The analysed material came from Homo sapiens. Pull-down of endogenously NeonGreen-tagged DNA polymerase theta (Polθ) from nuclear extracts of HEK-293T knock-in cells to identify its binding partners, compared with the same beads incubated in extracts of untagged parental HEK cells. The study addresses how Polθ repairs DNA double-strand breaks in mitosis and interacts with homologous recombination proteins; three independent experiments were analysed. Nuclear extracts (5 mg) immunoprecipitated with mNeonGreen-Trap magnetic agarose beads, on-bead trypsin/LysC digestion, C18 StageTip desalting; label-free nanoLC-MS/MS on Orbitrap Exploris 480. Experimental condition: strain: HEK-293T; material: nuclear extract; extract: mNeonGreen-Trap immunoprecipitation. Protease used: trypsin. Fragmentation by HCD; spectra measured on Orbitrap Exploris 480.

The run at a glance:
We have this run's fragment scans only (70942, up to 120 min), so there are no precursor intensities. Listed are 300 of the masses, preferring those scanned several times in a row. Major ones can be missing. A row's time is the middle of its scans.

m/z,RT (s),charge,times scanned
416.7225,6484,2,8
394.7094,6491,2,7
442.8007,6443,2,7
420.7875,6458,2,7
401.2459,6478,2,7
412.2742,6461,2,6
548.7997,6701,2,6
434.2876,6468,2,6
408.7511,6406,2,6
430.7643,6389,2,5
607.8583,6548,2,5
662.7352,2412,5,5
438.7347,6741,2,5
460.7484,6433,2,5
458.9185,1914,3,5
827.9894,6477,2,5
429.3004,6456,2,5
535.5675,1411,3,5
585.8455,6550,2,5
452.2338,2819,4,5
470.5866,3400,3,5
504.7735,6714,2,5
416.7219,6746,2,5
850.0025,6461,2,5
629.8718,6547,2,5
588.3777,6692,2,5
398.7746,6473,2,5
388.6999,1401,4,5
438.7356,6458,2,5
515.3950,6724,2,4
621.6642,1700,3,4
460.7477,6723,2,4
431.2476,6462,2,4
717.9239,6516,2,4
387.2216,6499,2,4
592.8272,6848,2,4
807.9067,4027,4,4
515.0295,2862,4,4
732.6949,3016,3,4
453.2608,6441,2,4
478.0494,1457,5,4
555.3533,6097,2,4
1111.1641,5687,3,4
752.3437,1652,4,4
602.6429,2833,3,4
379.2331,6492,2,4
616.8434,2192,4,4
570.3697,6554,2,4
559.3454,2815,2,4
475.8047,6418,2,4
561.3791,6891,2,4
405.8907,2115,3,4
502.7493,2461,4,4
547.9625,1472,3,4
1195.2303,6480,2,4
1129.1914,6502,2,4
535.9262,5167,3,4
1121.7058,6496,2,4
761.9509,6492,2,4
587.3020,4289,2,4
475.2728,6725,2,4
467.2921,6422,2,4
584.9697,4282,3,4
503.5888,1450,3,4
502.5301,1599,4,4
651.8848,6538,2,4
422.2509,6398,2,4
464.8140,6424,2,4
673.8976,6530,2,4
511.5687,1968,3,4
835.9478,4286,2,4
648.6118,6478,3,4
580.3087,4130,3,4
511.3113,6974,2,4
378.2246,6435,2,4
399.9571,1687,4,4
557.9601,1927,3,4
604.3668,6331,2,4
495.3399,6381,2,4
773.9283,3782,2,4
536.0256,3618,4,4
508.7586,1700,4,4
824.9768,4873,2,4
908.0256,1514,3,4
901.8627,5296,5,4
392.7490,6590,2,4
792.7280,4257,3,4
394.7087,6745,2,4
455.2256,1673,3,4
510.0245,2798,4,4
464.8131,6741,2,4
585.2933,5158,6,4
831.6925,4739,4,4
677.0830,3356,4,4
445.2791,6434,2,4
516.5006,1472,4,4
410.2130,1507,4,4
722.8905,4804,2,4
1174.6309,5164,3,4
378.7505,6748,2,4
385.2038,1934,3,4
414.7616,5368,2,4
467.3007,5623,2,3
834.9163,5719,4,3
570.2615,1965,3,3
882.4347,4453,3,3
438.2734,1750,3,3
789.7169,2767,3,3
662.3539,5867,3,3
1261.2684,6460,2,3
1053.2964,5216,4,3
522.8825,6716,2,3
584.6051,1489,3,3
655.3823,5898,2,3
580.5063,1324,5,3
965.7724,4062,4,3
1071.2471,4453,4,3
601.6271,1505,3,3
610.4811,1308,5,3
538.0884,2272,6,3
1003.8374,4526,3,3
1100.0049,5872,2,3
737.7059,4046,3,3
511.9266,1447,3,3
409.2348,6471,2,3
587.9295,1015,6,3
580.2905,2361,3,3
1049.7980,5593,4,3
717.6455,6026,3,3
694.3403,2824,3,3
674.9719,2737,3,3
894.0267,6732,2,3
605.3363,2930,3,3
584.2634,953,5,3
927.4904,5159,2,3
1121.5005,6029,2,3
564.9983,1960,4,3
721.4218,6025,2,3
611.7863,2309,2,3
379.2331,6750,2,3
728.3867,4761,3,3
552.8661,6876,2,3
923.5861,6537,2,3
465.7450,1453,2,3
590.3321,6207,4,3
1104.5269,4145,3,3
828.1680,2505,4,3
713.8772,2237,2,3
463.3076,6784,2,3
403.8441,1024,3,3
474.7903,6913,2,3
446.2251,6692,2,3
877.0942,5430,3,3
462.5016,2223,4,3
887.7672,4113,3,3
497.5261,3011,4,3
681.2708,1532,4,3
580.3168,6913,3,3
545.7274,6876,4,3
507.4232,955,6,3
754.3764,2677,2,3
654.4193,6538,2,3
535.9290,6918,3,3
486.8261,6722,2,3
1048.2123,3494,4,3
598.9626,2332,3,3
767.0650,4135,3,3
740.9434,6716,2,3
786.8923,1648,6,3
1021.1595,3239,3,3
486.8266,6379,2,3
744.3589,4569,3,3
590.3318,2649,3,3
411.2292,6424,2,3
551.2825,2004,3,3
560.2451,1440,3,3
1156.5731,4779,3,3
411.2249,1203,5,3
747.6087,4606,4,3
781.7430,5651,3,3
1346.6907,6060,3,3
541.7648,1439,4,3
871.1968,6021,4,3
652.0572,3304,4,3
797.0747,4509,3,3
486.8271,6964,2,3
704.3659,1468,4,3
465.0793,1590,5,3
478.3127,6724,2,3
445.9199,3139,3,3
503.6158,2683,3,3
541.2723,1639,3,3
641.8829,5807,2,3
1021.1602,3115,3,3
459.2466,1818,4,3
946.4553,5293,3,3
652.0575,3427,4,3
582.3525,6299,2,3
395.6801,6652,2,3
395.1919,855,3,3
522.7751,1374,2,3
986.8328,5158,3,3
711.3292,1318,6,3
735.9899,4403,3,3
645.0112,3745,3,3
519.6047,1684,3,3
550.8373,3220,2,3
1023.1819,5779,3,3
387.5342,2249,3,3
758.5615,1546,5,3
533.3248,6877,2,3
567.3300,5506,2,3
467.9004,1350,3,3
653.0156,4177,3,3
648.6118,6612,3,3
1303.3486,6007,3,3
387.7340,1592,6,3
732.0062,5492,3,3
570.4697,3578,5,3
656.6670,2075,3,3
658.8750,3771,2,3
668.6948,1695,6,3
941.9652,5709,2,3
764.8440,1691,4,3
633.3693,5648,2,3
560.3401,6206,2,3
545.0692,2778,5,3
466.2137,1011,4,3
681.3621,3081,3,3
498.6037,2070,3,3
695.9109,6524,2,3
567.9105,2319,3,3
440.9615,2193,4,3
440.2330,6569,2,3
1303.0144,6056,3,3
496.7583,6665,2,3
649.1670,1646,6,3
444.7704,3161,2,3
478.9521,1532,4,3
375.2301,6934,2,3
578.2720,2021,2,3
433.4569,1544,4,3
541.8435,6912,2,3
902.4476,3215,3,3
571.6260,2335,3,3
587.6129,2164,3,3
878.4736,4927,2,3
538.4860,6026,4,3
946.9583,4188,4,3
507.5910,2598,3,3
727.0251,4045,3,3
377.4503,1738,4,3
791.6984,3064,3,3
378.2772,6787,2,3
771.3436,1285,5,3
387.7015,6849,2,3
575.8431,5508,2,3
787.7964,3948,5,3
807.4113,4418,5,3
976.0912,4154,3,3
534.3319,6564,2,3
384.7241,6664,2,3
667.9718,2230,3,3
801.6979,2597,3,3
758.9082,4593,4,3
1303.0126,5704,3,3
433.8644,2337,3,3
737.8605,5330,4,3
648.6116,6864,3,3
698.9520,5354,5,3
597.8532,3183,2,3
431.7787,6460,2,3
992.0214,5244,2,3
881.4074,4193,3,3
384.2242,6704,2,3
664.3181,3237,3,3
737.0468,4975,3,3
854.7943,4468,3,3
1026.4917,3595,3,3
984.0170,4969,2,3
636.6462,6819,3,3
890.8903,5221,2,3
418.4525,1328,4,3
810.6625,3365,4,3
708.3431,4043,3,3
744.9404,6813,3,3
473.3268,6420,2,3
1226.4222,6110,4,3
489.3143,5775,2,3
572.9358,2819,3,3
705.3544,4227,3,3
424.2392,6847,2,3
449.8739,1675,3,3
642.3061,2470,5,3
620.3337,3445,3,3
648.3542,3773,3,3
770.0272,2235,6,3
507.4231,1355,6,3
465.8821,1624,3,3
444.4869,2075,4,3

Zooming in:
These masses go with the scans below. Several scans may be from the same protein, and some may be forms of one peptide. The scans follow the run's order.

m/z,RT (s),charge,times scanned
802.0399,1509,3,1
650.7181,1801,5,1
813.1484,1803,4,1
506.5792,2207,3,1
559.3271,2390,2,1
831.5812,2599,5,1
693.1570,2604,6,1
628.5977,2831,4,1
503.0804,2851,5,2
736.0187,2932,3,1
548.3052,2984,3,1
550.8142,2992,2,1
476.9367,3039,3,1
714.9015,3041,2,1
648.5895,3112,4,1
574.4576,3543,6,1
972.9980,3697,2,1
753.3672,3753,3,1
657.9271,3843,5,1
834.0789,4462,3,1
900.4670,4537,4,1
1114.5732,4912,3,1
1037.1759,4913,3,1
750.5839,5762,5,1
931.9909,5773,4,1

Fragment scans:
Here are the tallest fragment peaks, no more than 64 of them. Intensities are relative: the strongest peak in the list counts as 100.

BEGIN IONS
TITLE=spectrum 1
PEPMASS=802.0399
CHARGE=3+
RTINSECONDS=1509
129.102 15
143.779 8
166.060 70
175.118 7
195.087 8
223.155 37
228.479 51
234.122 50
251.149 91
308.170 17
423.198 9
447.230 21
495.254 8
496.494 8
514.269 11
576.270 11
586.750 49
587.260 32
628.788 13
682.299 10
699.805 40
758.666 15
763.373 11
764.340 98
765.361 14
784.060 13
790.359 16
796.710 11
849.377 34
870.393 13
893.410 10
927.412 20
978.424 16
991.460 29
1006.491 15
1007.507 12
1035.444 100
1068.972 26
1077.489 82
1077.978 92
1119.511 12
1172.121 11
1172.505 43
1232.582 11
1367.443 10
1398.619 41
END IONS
Sequence: IHGDKNVQNPEHGESWESQGR (99%)
Peak labels:
y1 +R: 175.12
y4 +SQG: 447.23
y5 +E: 576.27
y7 +SW: 849.38
y8 +E: 978.42
y9 +G: 1035.44
y10 +H: 1172.51
y10++: 586.75
y12 +PE: 1398.62
y12++: 699.81
y15++ +VQN: 870.39
y16++ +N: 927.41
y17++ +K: 991.46
y19++ +GD: 1077.49
y20+++ +H: 764.34
b2 +IH: 251.15
b3 +G: 308.17
b4 +D: 423.20
b9: 1006.49
b11 +PE: 1232.58
y19-NH3++: 1068.97
b19-H2O++: 1077.98
a2: 223.16
int. HG: 195.09

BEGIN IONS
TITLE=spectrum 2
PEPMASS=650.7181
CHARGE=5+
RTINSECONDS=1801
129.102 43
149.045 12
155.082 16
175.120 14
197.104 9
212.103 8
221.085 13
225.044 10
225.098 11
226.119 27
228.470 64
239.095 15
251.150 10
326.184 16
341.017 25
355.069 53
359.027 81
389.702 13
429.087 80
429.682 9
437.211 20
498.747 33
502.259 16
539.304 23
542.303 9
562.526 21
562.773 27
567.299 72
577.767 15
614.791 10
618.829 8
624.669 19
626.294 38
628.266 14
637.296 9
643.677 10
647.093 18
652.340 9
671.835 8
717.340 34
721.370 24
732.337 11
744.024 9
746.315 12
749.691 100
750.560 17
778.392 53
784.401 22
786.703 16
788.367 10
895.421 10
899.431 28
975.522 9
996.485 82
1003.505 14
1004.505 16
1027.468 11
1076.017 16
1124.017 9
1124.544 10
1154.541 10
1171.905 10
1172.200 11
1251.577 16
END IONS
Sequence: GRQPGAPGGPQPPGSDRNQCPAKPDGGGAPNGVR (90%)
Peak labels:
y1 +R: 175.12
y5: 542.30
y9: 784.40
y10 +D: 899.43
y11 +P: 996.49
y11++: 498.75
y22+++: 717.34
y23++ +P: 1124.02
y23+++: 749.69
b6: 567.30
b8 +PG: 721.37
b9 +G: 778.39
b9++: 389.70
b11 +PQ: 1003.51
b11++: 502.26
b2-NH3: 197.10
a6: 539.30
int. PGG: 212.10
int. PGA: 226.12
int. PGGPQ: 437.21
b11 isotope: 1004.51

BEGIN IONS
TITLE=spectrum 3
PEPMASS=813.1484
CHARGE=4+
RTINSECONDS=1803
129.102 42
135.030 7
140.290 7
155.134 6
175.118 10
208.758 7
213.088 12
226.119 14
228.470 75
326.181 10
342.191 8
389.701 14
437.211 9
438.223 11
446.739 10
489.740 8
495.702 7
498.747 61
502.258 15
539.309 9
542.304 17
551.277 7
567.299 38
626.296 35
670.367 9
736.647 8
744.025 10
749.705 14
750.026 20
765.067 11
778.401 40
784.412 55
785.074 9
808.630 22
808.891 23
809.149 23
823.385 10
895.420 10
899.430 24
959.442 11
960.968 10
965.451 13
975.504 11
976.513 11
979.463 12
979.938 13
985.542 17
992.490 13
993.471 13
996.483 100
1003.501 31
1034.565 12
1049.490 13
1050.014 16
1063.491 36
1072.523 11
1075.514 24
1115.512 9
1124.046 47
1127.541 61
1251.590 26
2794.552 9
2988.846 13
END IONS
The same neutral mass as scan 2, at another charge and at about the same time. The peaks in common include that scan's b11++, y1, y5, y9, y10, y11, y11++ and y23+++.
Sequence: GRQPGAPGGPQPPGSDRNQCPAKPDGGGAPNGVR (90%)
Peak labels:
y1 +R: 175.12
y5: 542.30
y7 +GA: 670.37
y9 +GG: 784.41
y10 +D: 899.43
y11 +P: 996.48
y11++: 498.75
y22++: 1075.51
y23++ +P: 1124.05
y23+++: 749.71
b3 +GRQ: 342.19
b6 +PGA: 567.30
b9 +PGG: 778.40
b9++: 389.70
b10++ +P: 438.22
b11 +Q: 1003.50
b11++: 502.26
b20++: 979.46
b22++ +PA: 1063.49
b23++ +K: 1127.54
y11-H2O++: 489.74
y23-NH3++: 1115.51
a6: 539.31
p-H2O++++: 808.63
p-NH3++++: 808.89
int. PD: 213.09
int. QP: 226.12
int. PGGPQ: 437.21
p-NH3++++ isotope: 809.15

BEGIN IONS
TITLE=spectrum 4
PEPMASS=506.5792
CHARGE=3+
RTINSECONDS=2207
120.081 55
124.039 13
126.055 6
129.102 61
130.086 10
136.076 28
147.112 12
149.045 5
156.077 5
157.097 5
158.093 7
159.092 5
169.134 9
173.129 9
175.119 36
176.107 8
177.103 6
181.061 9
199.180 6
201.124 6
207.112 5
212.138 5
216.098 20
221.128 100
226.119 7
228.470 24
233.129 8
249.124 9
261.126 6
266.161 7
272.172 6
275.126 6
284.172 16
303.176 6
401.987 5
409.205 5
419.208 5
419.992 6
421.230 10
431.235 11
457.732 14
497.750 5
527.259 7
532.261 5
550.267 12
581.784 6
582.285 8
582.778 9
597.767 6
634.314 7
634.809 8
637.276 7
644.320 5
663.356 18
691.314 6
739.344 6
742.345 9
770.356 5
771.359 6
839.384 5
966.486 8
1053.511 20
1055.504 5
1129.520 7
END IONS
Sequence: TFSQSCSLLEHHK isolated at M+1 (99%)
Peak labels:
y1 +K: 147.11
y2 +H: 284.17
y3 +H: 421.23
y4 +E: 550.27
y5 +L: 663.36
y8 +CSL: 966.49
y9 +S: 1053.51
y9++: 527.26
y11++ +SQ: 634.81
b2 +TF: 249.12
y1-H2O: 129.10
y1-NH3: 130.09
y2-H2O: 266.16
y4-H2O: 532.26
y10-H2O++: 582.29
y10-NH3++: 582.78
a2: 221.13
int. SL-CO: 173.13
int. SL: 201.12
int. SQ: 216.10
int. HH: 275.13
imm. F: 120.08

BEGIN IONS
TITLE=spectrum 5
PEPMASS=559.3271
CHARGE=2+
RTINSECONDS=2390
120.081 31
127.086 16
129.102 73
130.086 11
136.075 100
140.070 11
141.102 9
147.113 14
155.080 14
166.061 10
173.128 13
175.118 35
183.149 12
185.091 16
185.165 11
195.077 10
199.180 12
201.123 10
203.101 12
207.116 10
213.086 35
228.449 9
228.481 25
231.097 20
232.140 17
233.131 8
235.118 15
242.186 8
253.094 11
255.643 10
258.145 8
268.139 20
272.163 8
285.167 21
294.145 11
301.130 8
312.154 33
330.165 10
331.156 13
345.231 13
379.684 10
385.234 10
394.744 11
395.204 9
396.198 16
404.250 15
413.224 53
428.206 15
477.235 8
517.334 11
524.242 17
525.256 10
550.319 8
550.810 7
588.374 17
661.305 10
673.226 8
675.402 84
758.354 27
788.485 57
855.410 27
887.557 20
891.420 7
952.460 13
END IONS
Sequence: ETVLSALKEK (99%)
Peak labels:
y1 +K: 147.11
y3 +KE: 404.25
y4 +L: 517.33
y5 +A: 588.37
y6 +S: 675.40
y7 +L: 788.49
y7++: 394.74
y8 +V: 887.56
b2 +ET: 231.10
b3 +V: 330.17
y1-H2O: 129.10
y1-NH3: 130.09
y2-H2O: 258.15
b2-H2O: 213.09
b3-H2O: 312.15
a2: 203.10
p-H2O++: 550.32
p-NH3++: 550.81
int. LSA: 272.16

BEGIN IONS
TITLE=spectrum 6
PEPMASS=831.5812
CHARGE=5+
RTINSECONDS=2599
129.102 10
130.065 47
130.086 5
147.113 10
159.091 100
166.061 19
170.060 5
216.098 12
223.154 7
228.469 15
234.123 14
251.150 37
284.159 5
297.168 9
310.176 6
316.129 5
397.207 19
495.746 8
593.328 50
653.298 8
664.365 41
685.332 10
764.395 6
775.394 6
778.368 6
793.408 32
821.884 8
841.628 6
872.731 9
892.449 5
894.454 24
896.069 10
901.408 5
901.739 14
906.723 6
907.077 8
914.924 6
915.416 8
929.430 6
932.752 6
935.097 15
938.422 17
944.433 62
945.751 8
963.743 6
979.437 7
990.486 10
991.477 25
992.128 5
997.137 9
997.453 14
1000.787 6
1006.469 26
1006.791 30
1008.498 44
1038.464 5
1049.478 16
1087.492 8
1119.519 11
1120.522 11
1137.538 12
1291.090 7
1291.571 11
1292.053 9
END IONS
Sequence: IHGDKNVQNPEHGESWESQGRTESQWENTEAPVSYK (99%)
Peak labels:
y1 +K: 147.11
y2 +Y: 310.18
y3 +S: 397.21
y5 +PV: 593.33
y5++: 297.17
y6 +A: 664.37
y7 +E: 793.41
y8 +T: 894.45
y9 +N: 1008.50
y10 +E: 1137.54
y17++: 991.48
b2 +IH: 251.15
b7: 764.40
b8 +Q: 892.45
b12++: 685.33
b14++ +GE: 778.37
b15++ +S: 821.88
b16++ +W: 914.92
b17++ +E: 979.44
b17+++: 653.30
b23+++: 872.73
b24+++ +S: 901.74
b25+++ +Q: 944.43
b27+++ +WE: 1049.48
b28+++ +N: 1087.49
y1-H2O: 129.10
y1-NH3: 130.09
y7-H2O: 775.39
y9-H2O: 990.49
y9-H2O++: 495.75
y10-H2O: 1119.52
y10-NH3: 1120.52
y22-H2O++: 1291.09
y22-NH3++: 1291.57
a2: 223.15
int. SQ: 216.10
int. PVS: 284.16
int. WE: 316.13
imm. W: 159.09

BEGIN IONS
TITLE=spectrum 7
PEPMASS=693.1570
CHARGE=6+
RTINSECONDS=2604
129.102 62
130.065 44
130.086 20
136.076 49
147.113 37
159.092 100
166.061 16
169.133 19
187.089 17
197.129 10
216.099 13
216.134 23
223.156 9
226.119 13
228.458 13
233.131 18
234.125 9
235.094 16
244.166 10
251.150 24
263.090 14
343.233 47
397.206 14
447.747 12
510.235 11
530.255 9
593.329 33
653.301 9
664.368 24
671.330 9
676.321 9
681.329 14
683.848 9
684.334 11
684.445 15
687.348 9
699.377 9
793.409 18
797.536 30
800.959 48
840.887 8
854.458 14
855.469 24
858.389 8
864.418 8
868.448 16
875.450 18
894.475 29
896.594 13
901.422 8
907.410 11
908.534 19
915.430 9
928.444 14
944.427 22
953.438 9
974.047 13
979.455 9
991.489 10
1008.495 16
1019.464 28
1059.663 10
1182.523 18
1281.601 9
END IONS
Same neutral mass as scan 6, in a different charge state and at about the same time. The peaks in common include scan 6's b17+++, b25+++, y1, y3, y5, y6, y7 and y9.
Sequence: IHGDKNVQNPEHGESWESQGRTESQWENTEAPVSYK (90%)
Peak labels:
y1 +K: 147.11
y3 +SY: 397.21
y5 +PV: 593.33
y6 +A: 664.37
y7 +E: 793.41
y9 +NT: 1008.50
b2 +IH: 251.15
b17++: 979.46
b17+++: 653.30
b25+++: 944.43
y1-H2O: 129.10
y1-NH3: 130.09
b12-H2O++: 676.32
a2: 223.16
imm. Y: 136.08
imm. W: 159.09
Looks chimeric with: MMSKPQTSGAYVLNKVPVK, 3+, precursor 693.38. Ions: b2 263.09, y3 343.23, y8 896.59, b10 1019.46, b11 1182.52, b12 1281.60

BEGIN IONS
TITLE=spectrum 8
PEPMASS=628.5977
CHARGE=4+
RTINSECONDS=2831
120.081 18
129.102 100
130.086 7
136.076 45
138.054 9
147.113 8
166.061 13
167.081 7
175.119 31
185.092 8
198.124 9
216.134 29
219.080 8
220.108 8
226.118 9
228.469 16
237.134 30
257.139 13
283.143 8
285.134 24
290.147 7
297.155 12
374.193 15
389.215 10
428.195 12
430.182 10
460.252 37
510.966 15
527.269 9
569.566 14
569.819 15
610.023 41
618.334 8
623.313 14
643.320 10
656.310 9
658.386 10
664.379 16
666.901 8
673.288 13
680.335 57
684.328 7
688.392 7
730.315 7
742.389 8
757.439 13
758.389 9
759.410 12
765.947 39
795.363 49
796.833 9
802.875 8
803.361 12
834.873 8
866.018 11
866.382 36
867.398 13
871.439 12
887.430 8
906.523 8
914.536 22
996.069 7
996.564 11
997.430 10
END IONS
Sequence: VHHFYPSLPTPLLRPSGRPSPR (90%)
Peak labels:
y1 +R: 175.12
y12++: 666.90
y14++ +PT: 765.95
y14+++: 510.97
y16++ +SL: 866.02
y17++ +P: 914.54
y17+++: 610.02
y18++ +Y: 996.07
y18+++: 664.38
y20++++ +HF: 569.57
b2 +VH: 237.13
b3 +H: 374.19
b5 +FY: 684.33
b7+++ +PS: 290.15
y12-NH3++: 658.39
y14-NH3++: 757.44
imm. F: 120.08
imm. Y: 136.08
y20++++ isotope: 569.82
y18++ isotope: 996.56
Looks chimeric with: SKPGAAMVEM(+15.99)ADGYAVDR, 3+, precursor 628.63. Ions: b2 216.13, y3 389.22, y4 460.25, y5 623.31, y6 680.34, b8 742.39, y7 795.36, b9 871.44

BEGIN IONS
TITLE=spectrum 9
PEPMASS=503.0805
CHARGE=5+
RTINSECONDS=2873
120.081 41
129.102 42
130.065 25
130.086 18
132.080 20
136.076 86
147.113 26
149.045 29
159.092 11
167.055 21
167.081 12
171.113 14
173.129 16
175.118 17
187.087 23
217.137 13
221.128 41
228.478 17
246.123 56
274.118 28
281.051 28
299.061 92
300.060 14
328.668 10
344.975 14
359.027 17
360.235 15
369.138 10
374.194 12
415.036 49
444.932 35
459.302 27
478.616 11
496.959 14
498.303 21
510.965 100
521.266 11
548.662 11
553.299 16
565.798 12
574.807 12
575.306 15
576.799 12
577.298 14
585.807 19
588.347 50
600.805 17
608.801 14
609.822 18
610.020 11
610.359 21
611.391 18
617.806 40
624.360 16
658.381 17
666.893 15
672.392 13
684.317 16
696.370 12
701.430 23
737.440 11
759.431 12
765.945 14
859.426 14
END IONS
The same neutral mass as scan 8, at another charge. The peaks in common include that scan's b3, b5, y1, y12++, y14++, y14+++ and y17+++.
Sequence: VHHFYPSLPTPLLRPSGRPSPR (90%)
Peak labels:
y1 +R: 175.12
y12++: 666.89
y12+++: 444.93
y13+++ +T: 478.62
y14++ +P: 765.95
y14+++: 510.97
y15+++ +L: 548.66
y17+++ +PS: 610.02
b3 +VHH: 374.19
b4 +F: 521.27
b5 +Y: 684.32
y12-NH3++: 658.38
imm. F: 120.08
imm. Y: 136.08
y17+++ isotope: 610.36
Looks chimeric with: SWEEQM(+15.99)IEVGRK, 3+, precursor 503.24. Ions: y1 147.11, b2 274.12, y3 360.24, y4 459.30, y5 588.35, y6 701.43

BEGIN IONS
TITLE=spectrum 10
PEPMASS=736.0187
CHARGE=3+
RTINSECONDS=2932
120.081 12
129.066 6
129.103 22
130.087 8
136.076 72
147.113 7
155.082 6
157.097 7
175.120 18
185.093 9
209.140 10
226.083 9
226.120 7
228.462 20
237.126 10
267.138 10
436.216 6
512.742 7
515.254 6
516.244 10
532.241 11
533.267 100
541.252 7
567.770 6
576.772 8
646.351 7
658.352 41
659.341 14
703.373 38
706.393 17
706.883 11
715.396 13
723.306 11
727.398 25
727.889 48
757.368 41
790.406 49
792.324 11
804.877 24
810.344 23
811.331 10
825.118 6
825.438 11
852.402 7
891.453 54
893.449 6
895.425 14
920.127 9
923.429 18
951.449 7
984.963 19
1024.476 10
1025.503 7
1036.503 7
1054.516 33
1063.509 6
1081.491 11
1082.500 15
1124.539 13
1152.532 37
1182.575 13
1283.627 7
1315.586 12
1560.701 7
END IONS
Sequence: SRSSSMSSLTGAYTSGIPSSSR (99%)
Peak labels:
y1 +R: 175.12
y4 +SSS: 436.22
y5 +P: 533.27
y5++: 267.14
y6 +I: 646.35
y7 +G: 703.37
y8 +S: 790.41
y9 +T: 891.45
y10 +Y: 1054.52
y12 +GA: 1182.58
y13 +T: 1283.63
b7: 723.31
b8 +S: 810.34
b9 +L: 923.43
b10 +T: 1024.48
b10++: 512.74
b11 +G: 1081.49
b11++: 541.25
b12 +A: 1152.53
b12++: 576.77
b13 +Y: 1315.59
b16 +TSG: 1560.70
y5-H2O: 515.25
y5-NH3: 516.24
y10-H2O: 1036.50
b8-H2O: 792.32
b11-H2O++: 532.24
b12-H2O++: 567.77
a9: 895.43
a12: 1124.54
int. GA: 129.07
int. PS-CO: 157.10
int. PS: 185.09
imm. Y: 136.08
b11 isotope: 1082.50

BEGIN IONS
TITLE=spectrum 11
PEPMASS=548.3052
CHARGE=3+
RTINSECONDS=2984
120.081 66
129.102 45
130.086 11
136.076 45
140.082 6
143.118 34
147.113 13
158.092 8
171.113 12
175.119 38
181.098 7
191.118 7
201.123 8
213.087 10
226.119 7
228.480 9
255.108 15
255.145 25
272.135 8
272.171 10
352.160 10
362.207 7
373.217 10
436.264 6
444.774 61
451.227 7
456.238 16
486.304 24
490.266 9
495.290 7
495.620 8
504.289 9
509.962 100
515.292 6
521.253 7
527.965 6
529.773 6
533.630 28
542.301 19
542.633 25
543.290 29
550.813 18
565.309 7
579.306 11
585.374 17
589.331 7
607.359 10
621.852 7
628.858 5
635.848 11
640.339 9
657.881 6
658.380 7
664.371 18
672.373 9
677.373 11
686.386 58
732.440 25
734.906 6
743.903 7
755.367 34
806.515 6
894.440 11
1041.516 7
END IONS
Sequence: DRGTLPDRFVITPR (99%)
Peak labels:
y1 +R: 175.12
y2 +P: 272.17
y3 +T: 373.22
y4 +I: 486.30
y5 +V: 585.37
y6 +F: 732.44
y7++ +R: 444.77
y9++ +PD: 550.81
y10++ +L: 607.36
y11++ +T: 657.88
y13+++ +RG: 509.96
b2 +DR: 272.14
b5 +GTL: 543.29
b6 +P: 640.34
b7 +D: 755.37
b8++ +R: 456.24
b9++ +F: 529.77
b10++ +V: 579.31
b11++ +I: 635.85
b13++ +TP: 734.91
y1-NH3: 158.09
y2-NH3: 255.15
y7-NH3++: 436.26
b2-NH3: 255.11
b8-NH3: 894.44
b9-NH3: 1041.52
b9-NH3++: 521.25
b12-H2O++: 677.37
a5: 515.29
p-H2O+++: 542.30
p-NH3+++: 542.63
int. PD: 213.09
imm. F: 120.08
y11++ isotope: 658.38

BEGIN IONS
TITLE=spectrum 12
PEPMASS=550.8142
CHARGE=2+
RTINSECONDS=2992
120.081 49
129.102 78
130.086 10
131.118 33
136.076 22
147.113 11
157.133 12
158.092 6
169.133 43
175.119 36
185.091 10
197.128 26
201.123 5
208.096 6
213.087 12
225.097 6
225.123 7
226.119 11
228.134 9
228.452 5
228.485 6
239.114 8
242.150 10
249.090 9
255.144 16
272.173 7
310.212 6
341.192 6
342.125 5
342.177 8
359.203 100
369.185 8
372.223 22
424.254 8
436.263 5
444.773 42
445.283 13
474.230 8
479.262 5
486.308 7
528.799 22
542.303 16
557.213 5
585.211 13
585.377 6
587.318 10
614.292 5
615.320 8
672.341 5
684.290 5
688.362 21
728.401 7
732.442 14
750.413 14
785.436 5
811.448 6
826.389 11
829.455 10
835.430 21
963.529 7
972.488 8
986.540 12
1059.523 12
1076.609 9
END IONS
Compared with scan 11, the neutral mass is about 542.28 Da lighter. Shared peaks include that scan's y1, y2, y4, y5, y6 and y7++. Shifted by that mass: that scan's b7 to 213.09 (b2 here).
Sequence: PDRFVITPR (99%)
Peak labels:
y1 +R: 175.12
y2 +P: 272.17
y4 +IT: 486.31
y5 +V: 585.38
y6 +F: 732.44
y7++ +R: 444.77
b2 +PD: 213.09
b3 +R: 369.19
b5 +FV: 615.32
b6 +I: 728.40
b7 +T: 829.46
y1-NH3: 158.09
y2-NH3: 255.14
y7-NH3++: 436.26
y8-NH3: 986.54
b7-H2O: 811.45
a2: 185.09
a3: 341.19
p-NH3++: 542.30
imm. F: 120.08

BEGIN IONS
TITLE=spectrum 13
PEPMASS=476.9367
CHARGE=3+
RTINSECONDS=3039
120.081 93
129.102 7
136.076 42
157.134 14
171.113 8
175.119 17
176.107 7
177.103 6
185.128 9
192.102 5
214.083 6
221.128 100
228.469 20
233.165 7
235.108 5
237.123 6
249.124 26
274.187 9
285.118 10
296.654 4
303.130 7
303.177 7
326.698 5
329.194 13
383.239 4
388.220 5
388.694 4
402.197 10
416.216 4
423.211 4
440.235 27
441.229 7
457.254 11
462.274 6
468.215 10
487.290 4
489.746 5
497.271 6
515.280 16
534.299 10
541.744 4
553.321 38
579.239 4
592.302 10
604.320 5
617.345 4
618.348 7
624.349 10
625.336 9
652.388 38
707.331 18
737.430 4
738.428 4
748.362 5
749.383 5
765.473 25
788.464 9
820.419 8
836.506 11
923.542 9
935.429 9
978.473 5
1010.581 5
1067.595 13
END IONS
Sequence: TFIGSSALVIHQR (99%)
Peak labels:
y1 +R: 175.12
y2 +Q: 303.18
y3 +H: 440.24
y4 +I: 553.32
y5 +V: 652.39
y5++: 326.70
y6 +L: 765.47
y6++: 383.24
y7 +A: 836.51
y8 +S: 923.54
y8++: 462.27
y9 +S: 1010.58
y10 +G: 1067.60
y10++: 534.30
b2 +TF: 249.12
y3-NH3: 423.21
a2: 221.13
int. AL-CO: 157.13
int. IG: 171.11
int. AL: 185.13
int. GSSA: 303.13
imm. F: 120.08
Looks chimeric with: KGTDIM(+15.99)YTGTLDCWRK, 4+, precursor 476.73. Ions: b4 402.20, b5 515.28, y4 592.30, y5 707.33, y6 820.42

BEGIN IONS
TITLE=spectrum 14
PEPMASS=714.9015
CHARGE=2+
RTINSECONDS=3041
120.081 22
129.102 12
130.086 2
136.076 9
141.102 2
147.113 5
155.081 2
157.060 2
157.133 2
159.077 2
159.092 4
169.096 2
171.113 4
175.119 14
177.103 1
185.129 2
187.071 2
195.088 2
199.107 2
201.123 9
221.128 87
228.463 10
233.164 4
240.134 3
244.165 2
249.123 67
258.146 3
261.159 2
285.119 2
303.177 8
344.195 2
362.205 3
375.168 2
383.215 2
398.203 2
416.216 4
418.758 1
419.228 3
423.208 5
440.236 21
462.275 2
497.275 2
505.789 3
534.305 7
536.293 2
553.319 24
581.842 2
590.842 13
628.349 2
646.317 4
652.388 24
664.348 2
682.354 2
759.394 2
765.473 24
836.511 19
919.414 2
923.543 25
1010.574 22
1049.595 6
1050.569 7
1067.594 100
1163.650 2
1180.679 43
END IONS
Same neutral mass as scan 13, at another charge and at about the same time. Recurring here: that scan's y5, y6, y7, y8, y8++, y9, y10 and y10++.
Sequence: TFIGSSALVIHQR (99%)
Peak labels:
y1 +R: 175.12
y2 +Q: 303.18
y3 +H: 440.24
y4 +I: 553.32
y5 +V: 652.39
y6 +L: 765.47
y7 +A: 836.51
y7++: 418.76
y8 +S: 923.54
y8++: 462.28
y9 +S: 1010.57
y9++: 505.79
y10 +G: 1067.59
y10++: 534.31
y11 +I: 1180.68
y11++: 590.84
b2 +TF: 249.12
b3 +I: 362.21
b4 +G: 419.23
y3-NH3: 423.21
y4-NH3: 536.29
y9-NH3++: 497.28
y10-NH3: 1050.57
y11-NH3: 1163.65
y11-H2O++: 581.84
b3-H2O: 344.20
b7-H2O: 646.32
a2: 221.13
int. AL-CO: 157.13
int. SA: 159.08
int. IG: 171.11
int. AL: 185.13
int. FI-CO: 233.16
int. IGS-H2O: 240.13
int. IGS: 258.15
int. FI: 261.16
imm. F: 120.08

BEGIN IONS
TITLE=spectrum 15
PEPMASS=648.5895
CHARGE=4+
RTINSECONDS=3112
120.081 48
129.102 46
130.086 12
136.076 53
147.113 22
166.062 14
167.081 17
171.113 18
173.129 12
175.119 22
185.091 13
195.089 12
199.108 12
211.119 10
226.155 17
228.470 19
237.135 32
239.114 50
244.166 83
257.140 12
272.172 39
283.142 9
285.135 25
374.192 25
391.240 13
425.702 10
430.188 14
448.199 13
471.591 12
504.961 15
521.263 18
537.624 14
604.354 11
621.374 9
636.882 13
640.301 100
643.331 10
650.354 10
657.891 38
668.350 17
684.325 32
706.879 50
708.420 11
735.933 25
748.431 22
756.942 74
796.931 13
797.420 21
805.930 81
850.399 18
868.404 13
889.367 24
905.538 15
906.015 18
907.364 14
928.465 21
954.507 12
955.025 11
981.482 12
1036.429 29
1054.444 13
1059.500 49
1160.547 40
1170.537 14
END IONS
Against scan 9, this peptide measures about 79.96 Da heavier. Shared peaks include that scan's b3, b4, b5 and y1. Shifted by that mass, divided by the ion's charge: that scan's y12++ to 706.88, y12+++ to 471.59, y14++ to 805.93, y14+++ to 537.62.
Sequence: VHHFYPSLPTPLLRPSGRPS(+79.97)PR (70%); alternatively VHHFYPSLPTPLLRPS(+79.97)GRPSPR (10%)
Too few site-determining ions to place the modification firmly.
Peak labels (top candidate):
y1 +R: 175.12
y2 +P: 272.17
y12++: 706.88
y12+++: 471.59
y14++ +PT: 805.93
y14+++: 537.62
y17++ +PSL: 954.51
b2 +VH: 237.14
b3 +H: 374.19
b4 +F: 521.26
b5 +Y: 684.33
b7 +PS: 868.40
y12-H3PO4++: 657.89
y13-H3PO4++: 708.42
y14-H3PO4++: 756.94
y14-H2O++: 796.93
y14-NH3++: 797.42
b7-H2O: 850.40
b7-H2O++: 425.70
int. PS-H2O: 167.08
int. PT-CO: 171.11
int. PS: 185.09
int. PT: 199.11
int. HF-CO: 257.14
int. HF: 285.14
int. HFY: 448.20
imm. F: 120.08
imm. Y: 136.08

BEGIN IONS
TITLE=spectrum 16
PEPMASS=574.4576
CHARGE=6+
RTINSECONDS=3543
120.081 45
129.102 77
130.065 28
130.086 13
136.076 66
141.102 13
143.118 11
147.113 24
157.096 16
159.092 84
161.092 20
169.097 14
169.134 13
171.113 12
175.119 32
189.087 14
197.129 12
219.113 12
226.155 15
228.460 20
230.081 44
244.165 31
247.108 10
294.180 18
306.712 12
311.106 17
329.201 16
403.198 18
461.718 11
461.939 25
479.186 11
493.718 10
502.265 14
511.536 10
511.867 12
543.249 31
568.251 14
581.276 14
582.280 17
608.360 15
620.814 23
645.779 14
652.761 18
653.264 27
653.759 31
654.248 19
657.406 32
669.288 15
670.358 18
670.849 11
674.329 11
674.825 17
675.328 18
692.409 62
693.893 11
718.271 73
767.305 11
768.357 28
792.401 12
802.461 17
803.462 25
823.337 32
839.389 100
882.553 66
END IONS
Sequence: RHDSSGSGHS(+79.97)AFEPLVASGVPASFVPKPGSLKR (40%); alternatively RHDS(+79.97)SGSGHSAFEPLVASGVPASFVPKPGSLKR (15%); alternatively RHDSS(+79.97)GSGHSAFEPLVASGVPASFVPKPGSLKR (15%); alternatively RHDSSGS(+79.97)GHSAFEPLVASGVPASFVPKPGSLKR (10%)
Too few site-determining ions to place the modification firmly.
Peak labels (top candidate):
y1 +R: 175.12
y6: 657.41
y6++: 329.20
y8 +PK: 882.55
y11++ +SFV: 608.36
y13++ +PA: 692.41
y13+++: 461.94
b12++: 653.76
b13++ +E: 718.27
b13+++: 479.19
b14+++ +P: 511.54
b15++ +L: 823.34
b8-NH3: 767.31
b13-H3PO4++: 669.29
int. PASF: 403.20
int. PASFV: 502.27
imm. F: 120.08
b14+++ isotope: 511.87

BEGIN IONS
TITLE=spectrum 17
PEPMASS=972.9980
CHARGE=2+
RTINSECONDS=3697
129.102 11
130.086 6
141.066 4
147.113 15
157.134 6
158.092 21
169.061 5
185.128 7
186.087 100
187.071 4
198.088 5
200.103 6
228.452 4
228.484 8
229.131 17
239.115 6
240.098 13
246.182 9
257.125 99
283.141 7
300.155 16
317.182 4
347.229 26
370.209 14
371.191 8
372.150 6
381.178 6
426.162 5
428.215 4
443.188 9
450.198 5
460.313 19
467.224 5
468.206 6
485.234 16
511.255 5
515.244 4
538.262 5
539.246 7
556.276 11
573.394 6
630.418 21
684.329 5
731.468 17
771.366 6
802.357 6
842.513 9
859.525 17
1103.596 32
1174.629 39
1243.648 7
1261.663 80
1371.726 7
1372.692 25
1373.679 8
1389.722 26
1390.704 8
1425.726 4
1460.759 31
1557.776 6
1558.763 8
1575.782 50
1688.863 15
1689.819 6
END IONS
Sequence: NAALDAQSAEDQTGLLTVK (99%)
Peak labels:
y1 +K: 147.11
y2 +V: 246.18
y3 +T: 347.23
y4 +L: 460.31
y5 +L: 573.39
y6 +G: 630.42
y7 +T: 731.47
y8 +Q: 859.53
y10 +ED: 1103.60
y11 +A: 1174.63
y12 +S: 1261.66
y13 +Q: 1389.72
y14 +A: 1460.76
y15 +D: 1575.78
y16 +L: 1688.86
b2 +NA: 186.09
b3 +A: 257.13
b4 +L: 370.21
b5 +D: 485.23
b6 +A: 556.28
b7 +Q: 684.33
b8 +S: 771.37
y1-H2O: 129.10
y1-NH3: 130.09
y12-H2O: 1243.65
y13-H2O: 1371.73
y13-NH3: 1372.69
y15-H2O: 1557.78
y15-NH3: 1558.76
b2-NH3: 169.06
b3-H2O: 239.12
b3-NH3: 240.10
b5-H2O: 467.22
b5-NH3: 468.21
b6-H2O: 538.26
b6-NH3: 539.25
a2: 158.09
a3: 229.13
int. AL-CO: 157.13
int. AL: 185.13
int. DA: 187.07
int. AQ: 200.10
int. ALD: 300.16
int. AALD: 371.19
int. LDAQ: 428.22

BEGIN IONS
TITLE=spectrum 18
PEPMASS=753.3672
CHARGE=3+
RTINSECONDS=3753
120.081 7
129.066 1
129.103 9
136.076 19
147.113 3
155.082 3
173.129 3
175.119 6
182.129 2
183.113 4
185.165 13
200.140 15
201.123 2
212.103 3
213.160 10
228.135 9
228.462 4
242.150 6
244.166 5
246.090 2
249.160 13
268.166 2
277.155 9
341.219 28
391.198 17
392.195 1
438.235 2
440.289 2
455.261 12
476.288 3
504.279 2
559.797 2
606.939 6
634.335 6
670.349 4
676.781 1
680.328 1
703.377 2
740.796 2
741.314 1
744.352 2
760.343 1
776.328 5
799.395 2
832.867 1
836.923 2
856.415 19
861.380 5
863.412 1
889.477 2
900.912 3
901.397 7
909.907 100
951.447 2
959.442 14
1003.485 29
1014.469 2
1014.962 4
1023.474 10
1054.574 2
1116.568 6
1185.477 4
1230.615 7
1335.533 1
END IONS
Sequence: VLQVPGLAQGGCCRED(-18.01)AM(+15.99)VASR (15%); alternatively VLQVPGLAQGGCCREDAM(+15.99)VAS(-18.01)R (15%); alternatively VLQVPGLAQGGCCRE(-18.01)DAM(+15.99)VASR (10%)
Too few site-determining ions to place the modification firmly.
Peak labels (top candidate):
y1 +R: 175.12
y13++: 676.78
y15++ +AQ: 776.33
y16++ +L: 832.87
y17++ +G: 861.38
y18++ +P: 909.91
y19++ +V: 959.44
y20++ +Q: 1023.47
b2 +VL: 213.16
b3 +Q: 341.22
b4 +V: 440.29
y13-NH3: 1335.53
y18-NH3++: 901.40
y20-NH3++: 1014.96
a2: 185.17
int. PG: 155.08
int. QV-CO: 200.14
int. QV: 228.14
int. LQ: 242.15
int. PGL: 268.17

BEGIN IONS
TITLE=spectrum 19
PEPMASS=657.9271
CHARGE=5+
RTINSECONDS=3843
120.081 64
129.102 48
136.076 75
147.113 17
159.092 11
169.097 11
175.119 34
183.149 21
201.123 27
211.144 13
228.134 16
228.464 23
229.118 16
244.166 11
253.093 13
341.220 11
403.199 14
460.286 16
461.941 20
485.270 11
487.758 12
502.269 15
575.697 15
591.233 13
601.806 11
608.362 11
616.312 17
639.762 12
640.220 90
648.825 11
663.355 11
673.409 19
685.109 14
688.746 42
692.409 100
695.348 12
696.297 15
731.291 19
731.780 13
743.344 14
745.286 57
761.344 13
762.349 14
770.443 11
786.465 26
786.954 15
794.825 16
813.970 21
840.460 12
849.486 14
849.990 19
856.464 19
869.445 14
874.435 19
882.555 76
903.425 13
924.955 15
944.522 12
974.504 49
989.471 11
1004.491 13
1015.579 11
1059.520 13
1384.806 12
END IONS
Sequence: HDS(+79.97)SGSGHSAFEPLVASGVPASFVPKPGSLKR (30%); alternatively HDSSGSGHS(+79.97)AFEPLVASGVPASFVPKPGSLKR (20%); alternatively HDSS(+79.97)GSGHSAFEPLVASGVPASFVPKPGSLKR (20%); alternatively HDSSGS(+79.97)GHSAFEPLVASGVPASFVPKPGSLKR (20%)
Too few site-determining ions to place the modification firmly.
Peak labels (top candidate):
y1 +R: 175.12
y8: 882.56
y11++ +SFV: 608.36
y13++ +PA: 692.41
y13+++: 461.94
y15++ +GV: 770.44
y16++ +S: 813.97
y17++ +A: 849.49
b2 +HD: 253.09
b11++: 575.70
b12++ +E: 640.22
b13++ +P: 688.75
b14++ +L: 745.29
b15++ +V: 794.83
b12-H3PO4++: 591.23
b13-H3PO4++: 639.76
b14-H3PO4++: 696.30
int. PA: 169.10
int. PL-CO: 183.15
int. SL: 201.12
int. PL: 211.14
int. PASF: 403.20
imm. F: 120.08
y17++ isotope: 849.99

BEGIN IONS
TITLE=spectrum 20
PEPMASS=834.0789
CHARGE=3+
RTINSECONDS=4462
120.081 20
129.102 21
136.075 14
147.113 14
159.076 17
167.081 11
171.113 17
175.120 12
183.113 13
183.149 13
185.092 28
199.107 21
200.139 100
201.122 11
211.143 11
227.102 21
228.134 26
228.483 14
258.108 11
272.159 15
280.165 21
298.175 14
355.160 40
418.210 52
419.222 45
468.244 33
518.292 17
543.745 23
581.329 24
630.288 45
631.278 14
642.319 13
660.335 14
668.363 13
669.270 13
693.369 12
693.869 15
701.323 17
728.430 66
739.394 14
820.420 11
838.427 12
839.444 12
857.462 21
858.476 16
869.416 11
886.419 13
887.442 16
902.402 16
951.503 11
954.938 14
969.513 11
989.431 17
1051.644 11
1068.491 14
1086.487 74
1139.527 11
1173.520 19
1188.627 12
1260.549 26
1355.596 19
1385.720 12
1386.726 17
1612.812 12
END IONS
Sequence: SAIPEQIISSTLSSPSSNAPDPCAK (99%)
Peak labels:
y1 +K: 147.11
y4 +PCA: 418.21
y6 +PD: 630.29
y7 +A: 701.32
y9 +SN: 902.40
y10 +S: 989.43
y11 +P: 1086.49
y11++: 543.75
y12 +S: 1173.52
y13 +S: 1260.55
b2 +SA: 159.08
b3 +I: 272.16
b7: 739.39
y1-H2O: 129.10
y2-H2O: 200.14
y2-NH3: 201.12
int. PEQ: 355.16
int. IPEQ: 468.24
int. PEQII: 581.33
int. PEQIIS: 668.36
Looks chimeric with: NIPSIFNTPEPTTTQEPLVGSQK, 3+, precursor 833.43. Ions: b2 228.13, y4 419.22, y5 518.29, y7 728.43, y13 1385.72

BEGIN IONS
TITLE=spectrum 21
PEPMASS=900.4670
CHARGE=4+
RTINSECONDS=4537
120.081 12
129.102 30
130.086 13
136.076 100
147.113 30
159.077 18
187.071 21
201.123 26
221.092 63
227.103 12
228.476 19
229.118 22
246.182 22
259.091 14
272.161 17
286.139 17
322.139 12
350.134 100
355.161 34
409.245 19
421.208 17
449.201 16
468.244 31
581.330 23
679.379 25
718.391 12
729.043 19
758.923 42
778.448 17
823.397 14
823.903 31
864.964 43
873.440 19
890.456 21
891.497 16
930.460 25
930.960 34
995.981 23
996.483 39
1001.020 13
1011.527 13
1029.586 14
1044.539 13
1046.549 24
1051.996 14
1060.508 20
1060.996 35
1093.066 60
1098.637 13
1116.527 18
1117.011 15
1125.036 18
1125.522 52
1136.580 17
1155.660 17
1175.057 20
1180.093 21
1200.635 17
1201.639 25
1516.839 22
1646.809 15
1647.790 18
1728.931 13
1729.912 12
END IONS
Compared with scan 20, this peptide measures about 1098.62 Da heavier. Shared peaks include that scan's b2, b3 and y1. Moved by the same mass, divided by the ion's charge: that scan's y4 to 1516.84 (y14 here), y6 to 1728.93 (y16 here), y11++ to 1093.07 (y21++ here).
Sequence: SAIPEQIISSTLSSPSSNAPDPCAKETVLSALKEK (90%)
Peak labels:
y1 +K: 147.11
y14: 1516.84
y14++: 758.92
y16 +PD: 1728.93
y16++: 864.96
y19++ +SNA: 1001.02
y20++ +S: 1044.54
y21++ +P: 1093.07
y21+++: 729.04
y22++ +S: 1136.58
y23++ +S: 1180.09
b2 +SA: 159.08
b3 +I: 272.16
y1-H2O: 129.10
y1-NH3: 130.09
int. PEQ: 355.16
int. IPEQ: 468.24
int. PEQII: 581.33

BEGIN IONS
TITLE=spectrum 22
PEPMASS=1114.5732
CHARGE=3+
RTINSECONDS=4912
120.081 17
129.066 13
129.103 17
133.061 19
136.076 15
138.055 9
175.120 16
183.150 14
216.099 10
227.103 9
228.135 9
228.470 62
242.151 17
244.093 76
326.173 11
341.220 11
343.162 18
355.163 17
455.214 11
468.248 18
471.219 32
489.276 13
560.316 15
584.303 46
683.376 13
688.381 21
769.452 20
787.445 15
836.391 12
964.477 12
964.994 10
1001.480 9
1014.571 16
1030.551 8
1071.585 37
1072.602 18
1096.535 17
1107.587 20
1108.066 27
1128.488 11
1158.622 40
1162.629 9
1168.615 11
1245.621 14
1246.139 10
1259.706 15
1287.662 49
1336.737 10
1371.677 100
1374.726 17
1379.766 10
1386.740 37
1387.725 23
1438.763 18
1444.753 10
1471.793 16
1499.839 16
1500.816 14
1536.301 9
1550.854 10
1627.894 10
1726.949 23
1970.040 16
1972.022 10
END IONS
Relative to scan 21, this peptide measures about 257.14 Da lighter. Moved by the same mass, divided by the ion's charge: scan 21's y14 to 1259.71 (y12 here), y16 to 1471.79 (y14 here), y21++ to 964.48 (y19++ here).
Sequence: SAIPEQIISSTLSSPSSNAPDPCAKETVLSALK (60%)
Peak labels:
y11: 1162.63
y12 +P: 1259.71
y13 +D: 1374.73
y14 +P: 1471.79
y19++: 964.48
y22++ +LSS: 1108.07
y25++ +SST: 1245.62
y1-H2O: 129.10

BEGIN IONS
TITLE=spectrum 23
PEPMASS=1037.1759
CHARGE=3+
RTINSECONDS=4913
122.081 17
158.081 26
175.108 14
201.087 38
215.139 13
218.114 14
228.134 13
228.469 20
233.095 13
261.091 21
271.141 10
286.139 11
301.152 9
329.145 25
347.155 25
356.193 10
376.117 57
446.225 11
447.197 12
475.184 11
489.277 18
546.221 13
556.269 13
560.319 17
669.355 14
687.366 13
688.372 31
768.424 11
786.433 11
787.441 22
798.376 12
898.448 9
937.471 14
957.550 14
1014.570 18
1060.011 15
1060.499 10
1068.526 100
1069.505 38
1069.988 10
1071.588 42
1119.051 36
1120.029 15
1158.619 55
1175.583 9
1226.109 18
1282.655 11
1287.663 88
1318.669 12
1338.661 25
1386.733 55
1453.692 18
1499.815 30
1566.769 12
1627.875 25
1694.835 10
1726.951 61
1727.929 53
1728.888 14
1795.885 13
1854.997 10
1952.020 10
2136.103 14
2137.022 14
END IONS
Sequence: MEDVALTLTPGWTQLDSSQVNLYRDEK (99%)
Peak labels:
y7: 937.47
y11: 1338.66
y12 +D: 1453.69
y13 +L: 1566.77
y14 +Q: 1694.84
y15 +T: 1795.89
y15++: 898.45
y18++ +PGW: 1068.53
y19++ +T: 1119.05
y20++ +L: 1175.58
y21++ +T: 1226.11
y22++ +L: 1282.66
b2 +ME: 261.09
b3 +D: 376.12
b4 +V: 475.18
b5 +A: 546.22
y18-NH3++: 1060.01
a2: 233.10
int. DVA: 286.14

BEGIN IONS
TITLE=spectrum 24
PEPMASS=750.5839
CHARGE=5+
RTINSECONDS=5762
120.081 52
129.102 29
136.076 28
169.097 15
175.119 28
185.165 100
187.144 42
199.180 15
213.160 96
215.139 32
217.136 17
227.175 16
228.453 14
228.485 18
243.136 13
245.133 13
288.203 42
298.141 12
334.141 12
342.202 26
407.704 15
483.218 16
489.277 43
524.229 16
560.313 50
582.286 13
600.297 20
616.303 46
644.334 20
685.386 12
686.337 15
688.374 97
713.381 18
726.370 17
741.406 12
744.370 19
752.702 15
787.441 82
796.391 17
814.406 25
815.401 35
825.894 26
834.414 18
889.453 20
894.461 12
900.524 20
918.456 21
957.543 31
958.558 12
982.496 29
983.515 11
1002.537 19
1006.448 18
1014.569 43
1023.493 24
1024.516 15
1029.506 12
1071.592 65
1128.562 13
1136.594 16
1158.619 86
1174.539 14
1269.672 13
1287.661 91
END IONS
Sequence: none found

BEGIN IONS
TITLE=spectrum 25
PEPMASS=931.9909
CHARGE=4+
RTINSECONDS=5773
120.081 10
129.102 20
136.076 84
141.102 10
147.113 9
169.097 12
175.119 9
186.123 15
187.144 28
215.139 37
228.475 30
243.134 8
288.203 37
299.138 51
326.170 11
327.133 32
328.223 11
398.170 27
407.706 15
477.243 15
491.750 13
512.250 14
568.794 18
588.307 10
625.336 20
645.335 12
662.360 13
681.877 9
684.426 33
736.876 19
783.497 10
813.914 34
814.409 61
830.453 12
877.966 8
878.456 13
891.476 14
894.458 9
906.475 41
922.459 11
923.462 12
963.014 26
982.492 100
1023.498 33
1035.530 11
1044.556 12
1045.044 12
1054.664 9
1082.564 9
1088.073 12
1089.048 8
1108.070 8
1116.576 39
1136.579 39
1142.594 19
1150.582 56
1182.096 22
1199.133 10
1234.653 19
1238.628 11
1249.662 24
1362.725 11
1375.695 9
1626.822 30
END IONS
Sequence: TLLEGPDPAELLLMGSYLGKPGPPQPAPAPEGQDLR (99%)
Peak labels:
y1 +R: 175.12
y2 +L: 288.20
y5 +GQD: 588.31
y7 +PE: 814.41
y7++: 407.71
y9 +PA: 982.49
y9++: 491.75
y11 +PA: 1150.58
y13 +PQ: 1375.70
y14++ +P: 736.88
y16 +PG: 1626.82
y16++: 813.91
y17++ +K: 877.97
y18++ +G: 906.48
y19++ +L: 963.01
y20++ +Y: 1044.56
y21++ +S: 1088.07
y22++ +G: 1116.58
y23++ +M: 1182.10
y24++ +L: 1238.63
y34++++: 878.46
b2 +TL: 215.14
b3 +L: 328.22
b9: 894.46
b10 +E: 1023.50
b11 +L: 1136.58
b12 +L: 1249.66
y10-H2O: 1035.53
y22-NH3++: 1108.07
a2: 187.14
int. PA-CO: 141.10
int. PA: 169.10
int. GK: 186.12
int. LE: 243.13
int. PGPPQ: 477.24
imm. Y: 136.08

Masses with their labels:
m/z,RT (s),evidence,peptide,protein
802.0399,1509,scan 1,IHGDKNVQNPEHGESWESQGR,ZKSCAN4
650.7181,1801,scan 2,GRQPGAPGGPQPPGSDRNQCPAKPDGGGAPNGVR,SGPP1
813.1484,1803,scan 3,GRQPGAPGGPQPPGSDRNQCPAKPDGGGAPNGVR,SGPP1
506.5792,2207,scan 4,TFSQSCSLLEHHK isolated at M+1,ZKSCAN4
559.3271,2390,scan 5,ETVLSALKEK,POM121C (or a close relative)
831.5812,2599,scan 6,IHGDKNVQNPEHGESWESQGRTESQWENTEAPVSYK,ZKSCAN4
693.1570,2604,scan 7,IHGDKNVQNPEHGESWESQGRTESQWENTEAPVSYK,ZKSCAN4
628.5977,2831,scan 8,VHHFYPSLPTPLLRPSGRPSPR,POM121C
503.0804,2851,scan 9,VHHFYPSLPTPLLRPSGRPSPR,POM121C
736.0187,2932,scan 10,SRSSSMSSLTGAYTSGIPSSSR,POM121C
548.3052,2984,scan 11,DRGTLPDRFVITPR,POM121C
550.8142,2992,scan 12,PDRFVITPR,POM121C
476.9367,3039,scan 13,TFIGSSALVIHQR,ZKSCAN4
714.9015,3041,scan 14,TFIGSSALVIHQR,ZKSCAN4
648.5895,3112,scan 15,VHHFYPSLPTPLLRPSGRPS(+79.97)PR (uncertain),"POM121C, if the peptide is right"
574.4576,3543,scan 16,RHDSSGSGHS(+79.97)AFEPLVASGVPASFVPKPGSLKR (site uncertain),POM121C
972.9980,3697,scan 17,NAALDAQSAEDQTGLLTVK,ZKSCAN4
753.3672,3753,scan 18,VLQVPGLAQGGCCRED(-18.01)AM(+15.99)VASR (only a guess),"ZKSCAN4, if the peptide is right"
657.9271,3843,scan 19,HDS(+79.97)SGSGHSAFEPLVASGVPASFVPKPGSLKR (site uncertain),POM121C
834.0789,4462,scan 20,SAIPEQIISSTLSSPSSNAPDPCAK,POM121C (or a close relative)
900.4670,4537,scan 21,SAIPEQIISSTLSSPSSNAPDPCAKETVLSALKEK,POM121C (or a close relative)
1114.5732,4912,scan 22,SAIPEQIISSTLSSPSSNAPDPCAKETVLSALK (uncertain),"POM121C (or a close relative), if the peptide is right"
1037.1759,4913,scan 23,MEDVALTLTPGWTQLDSSQVNLYRDEK,ZKSCAN4
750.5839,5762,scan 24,unknown,-
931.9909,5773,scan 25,TLLEGPDPAELLLMGSYLGKPGPPQPAPAPEGQDLR,POM121C

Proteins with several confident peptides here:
- Scans 1, 4, 6, 7, 13, 14, 17 and 23: 6 peptides of Zinc finger protein with KRAB and SCAN domains 4 (ZKSCAN4, Q969J2). These scans cover residues 8-26, 223-249, 356-368, 412-424 and 453-488 of its 545 residues. Scan 18 may belong here too.
- Scans 5, 8, 9, 10, 11, 12, 16, 19, 20, 21 and 25: 10 peptides of Nuclear envelope pore membrane protein POM 121C (POM121C, A8CG34). These scans cover residues 111-146, 171-206, 262-296, 319-351 and 366-387 of its 1229 residues. 3 of the peptides could also come from a close relative. Scans 15 and 22 may belong here too.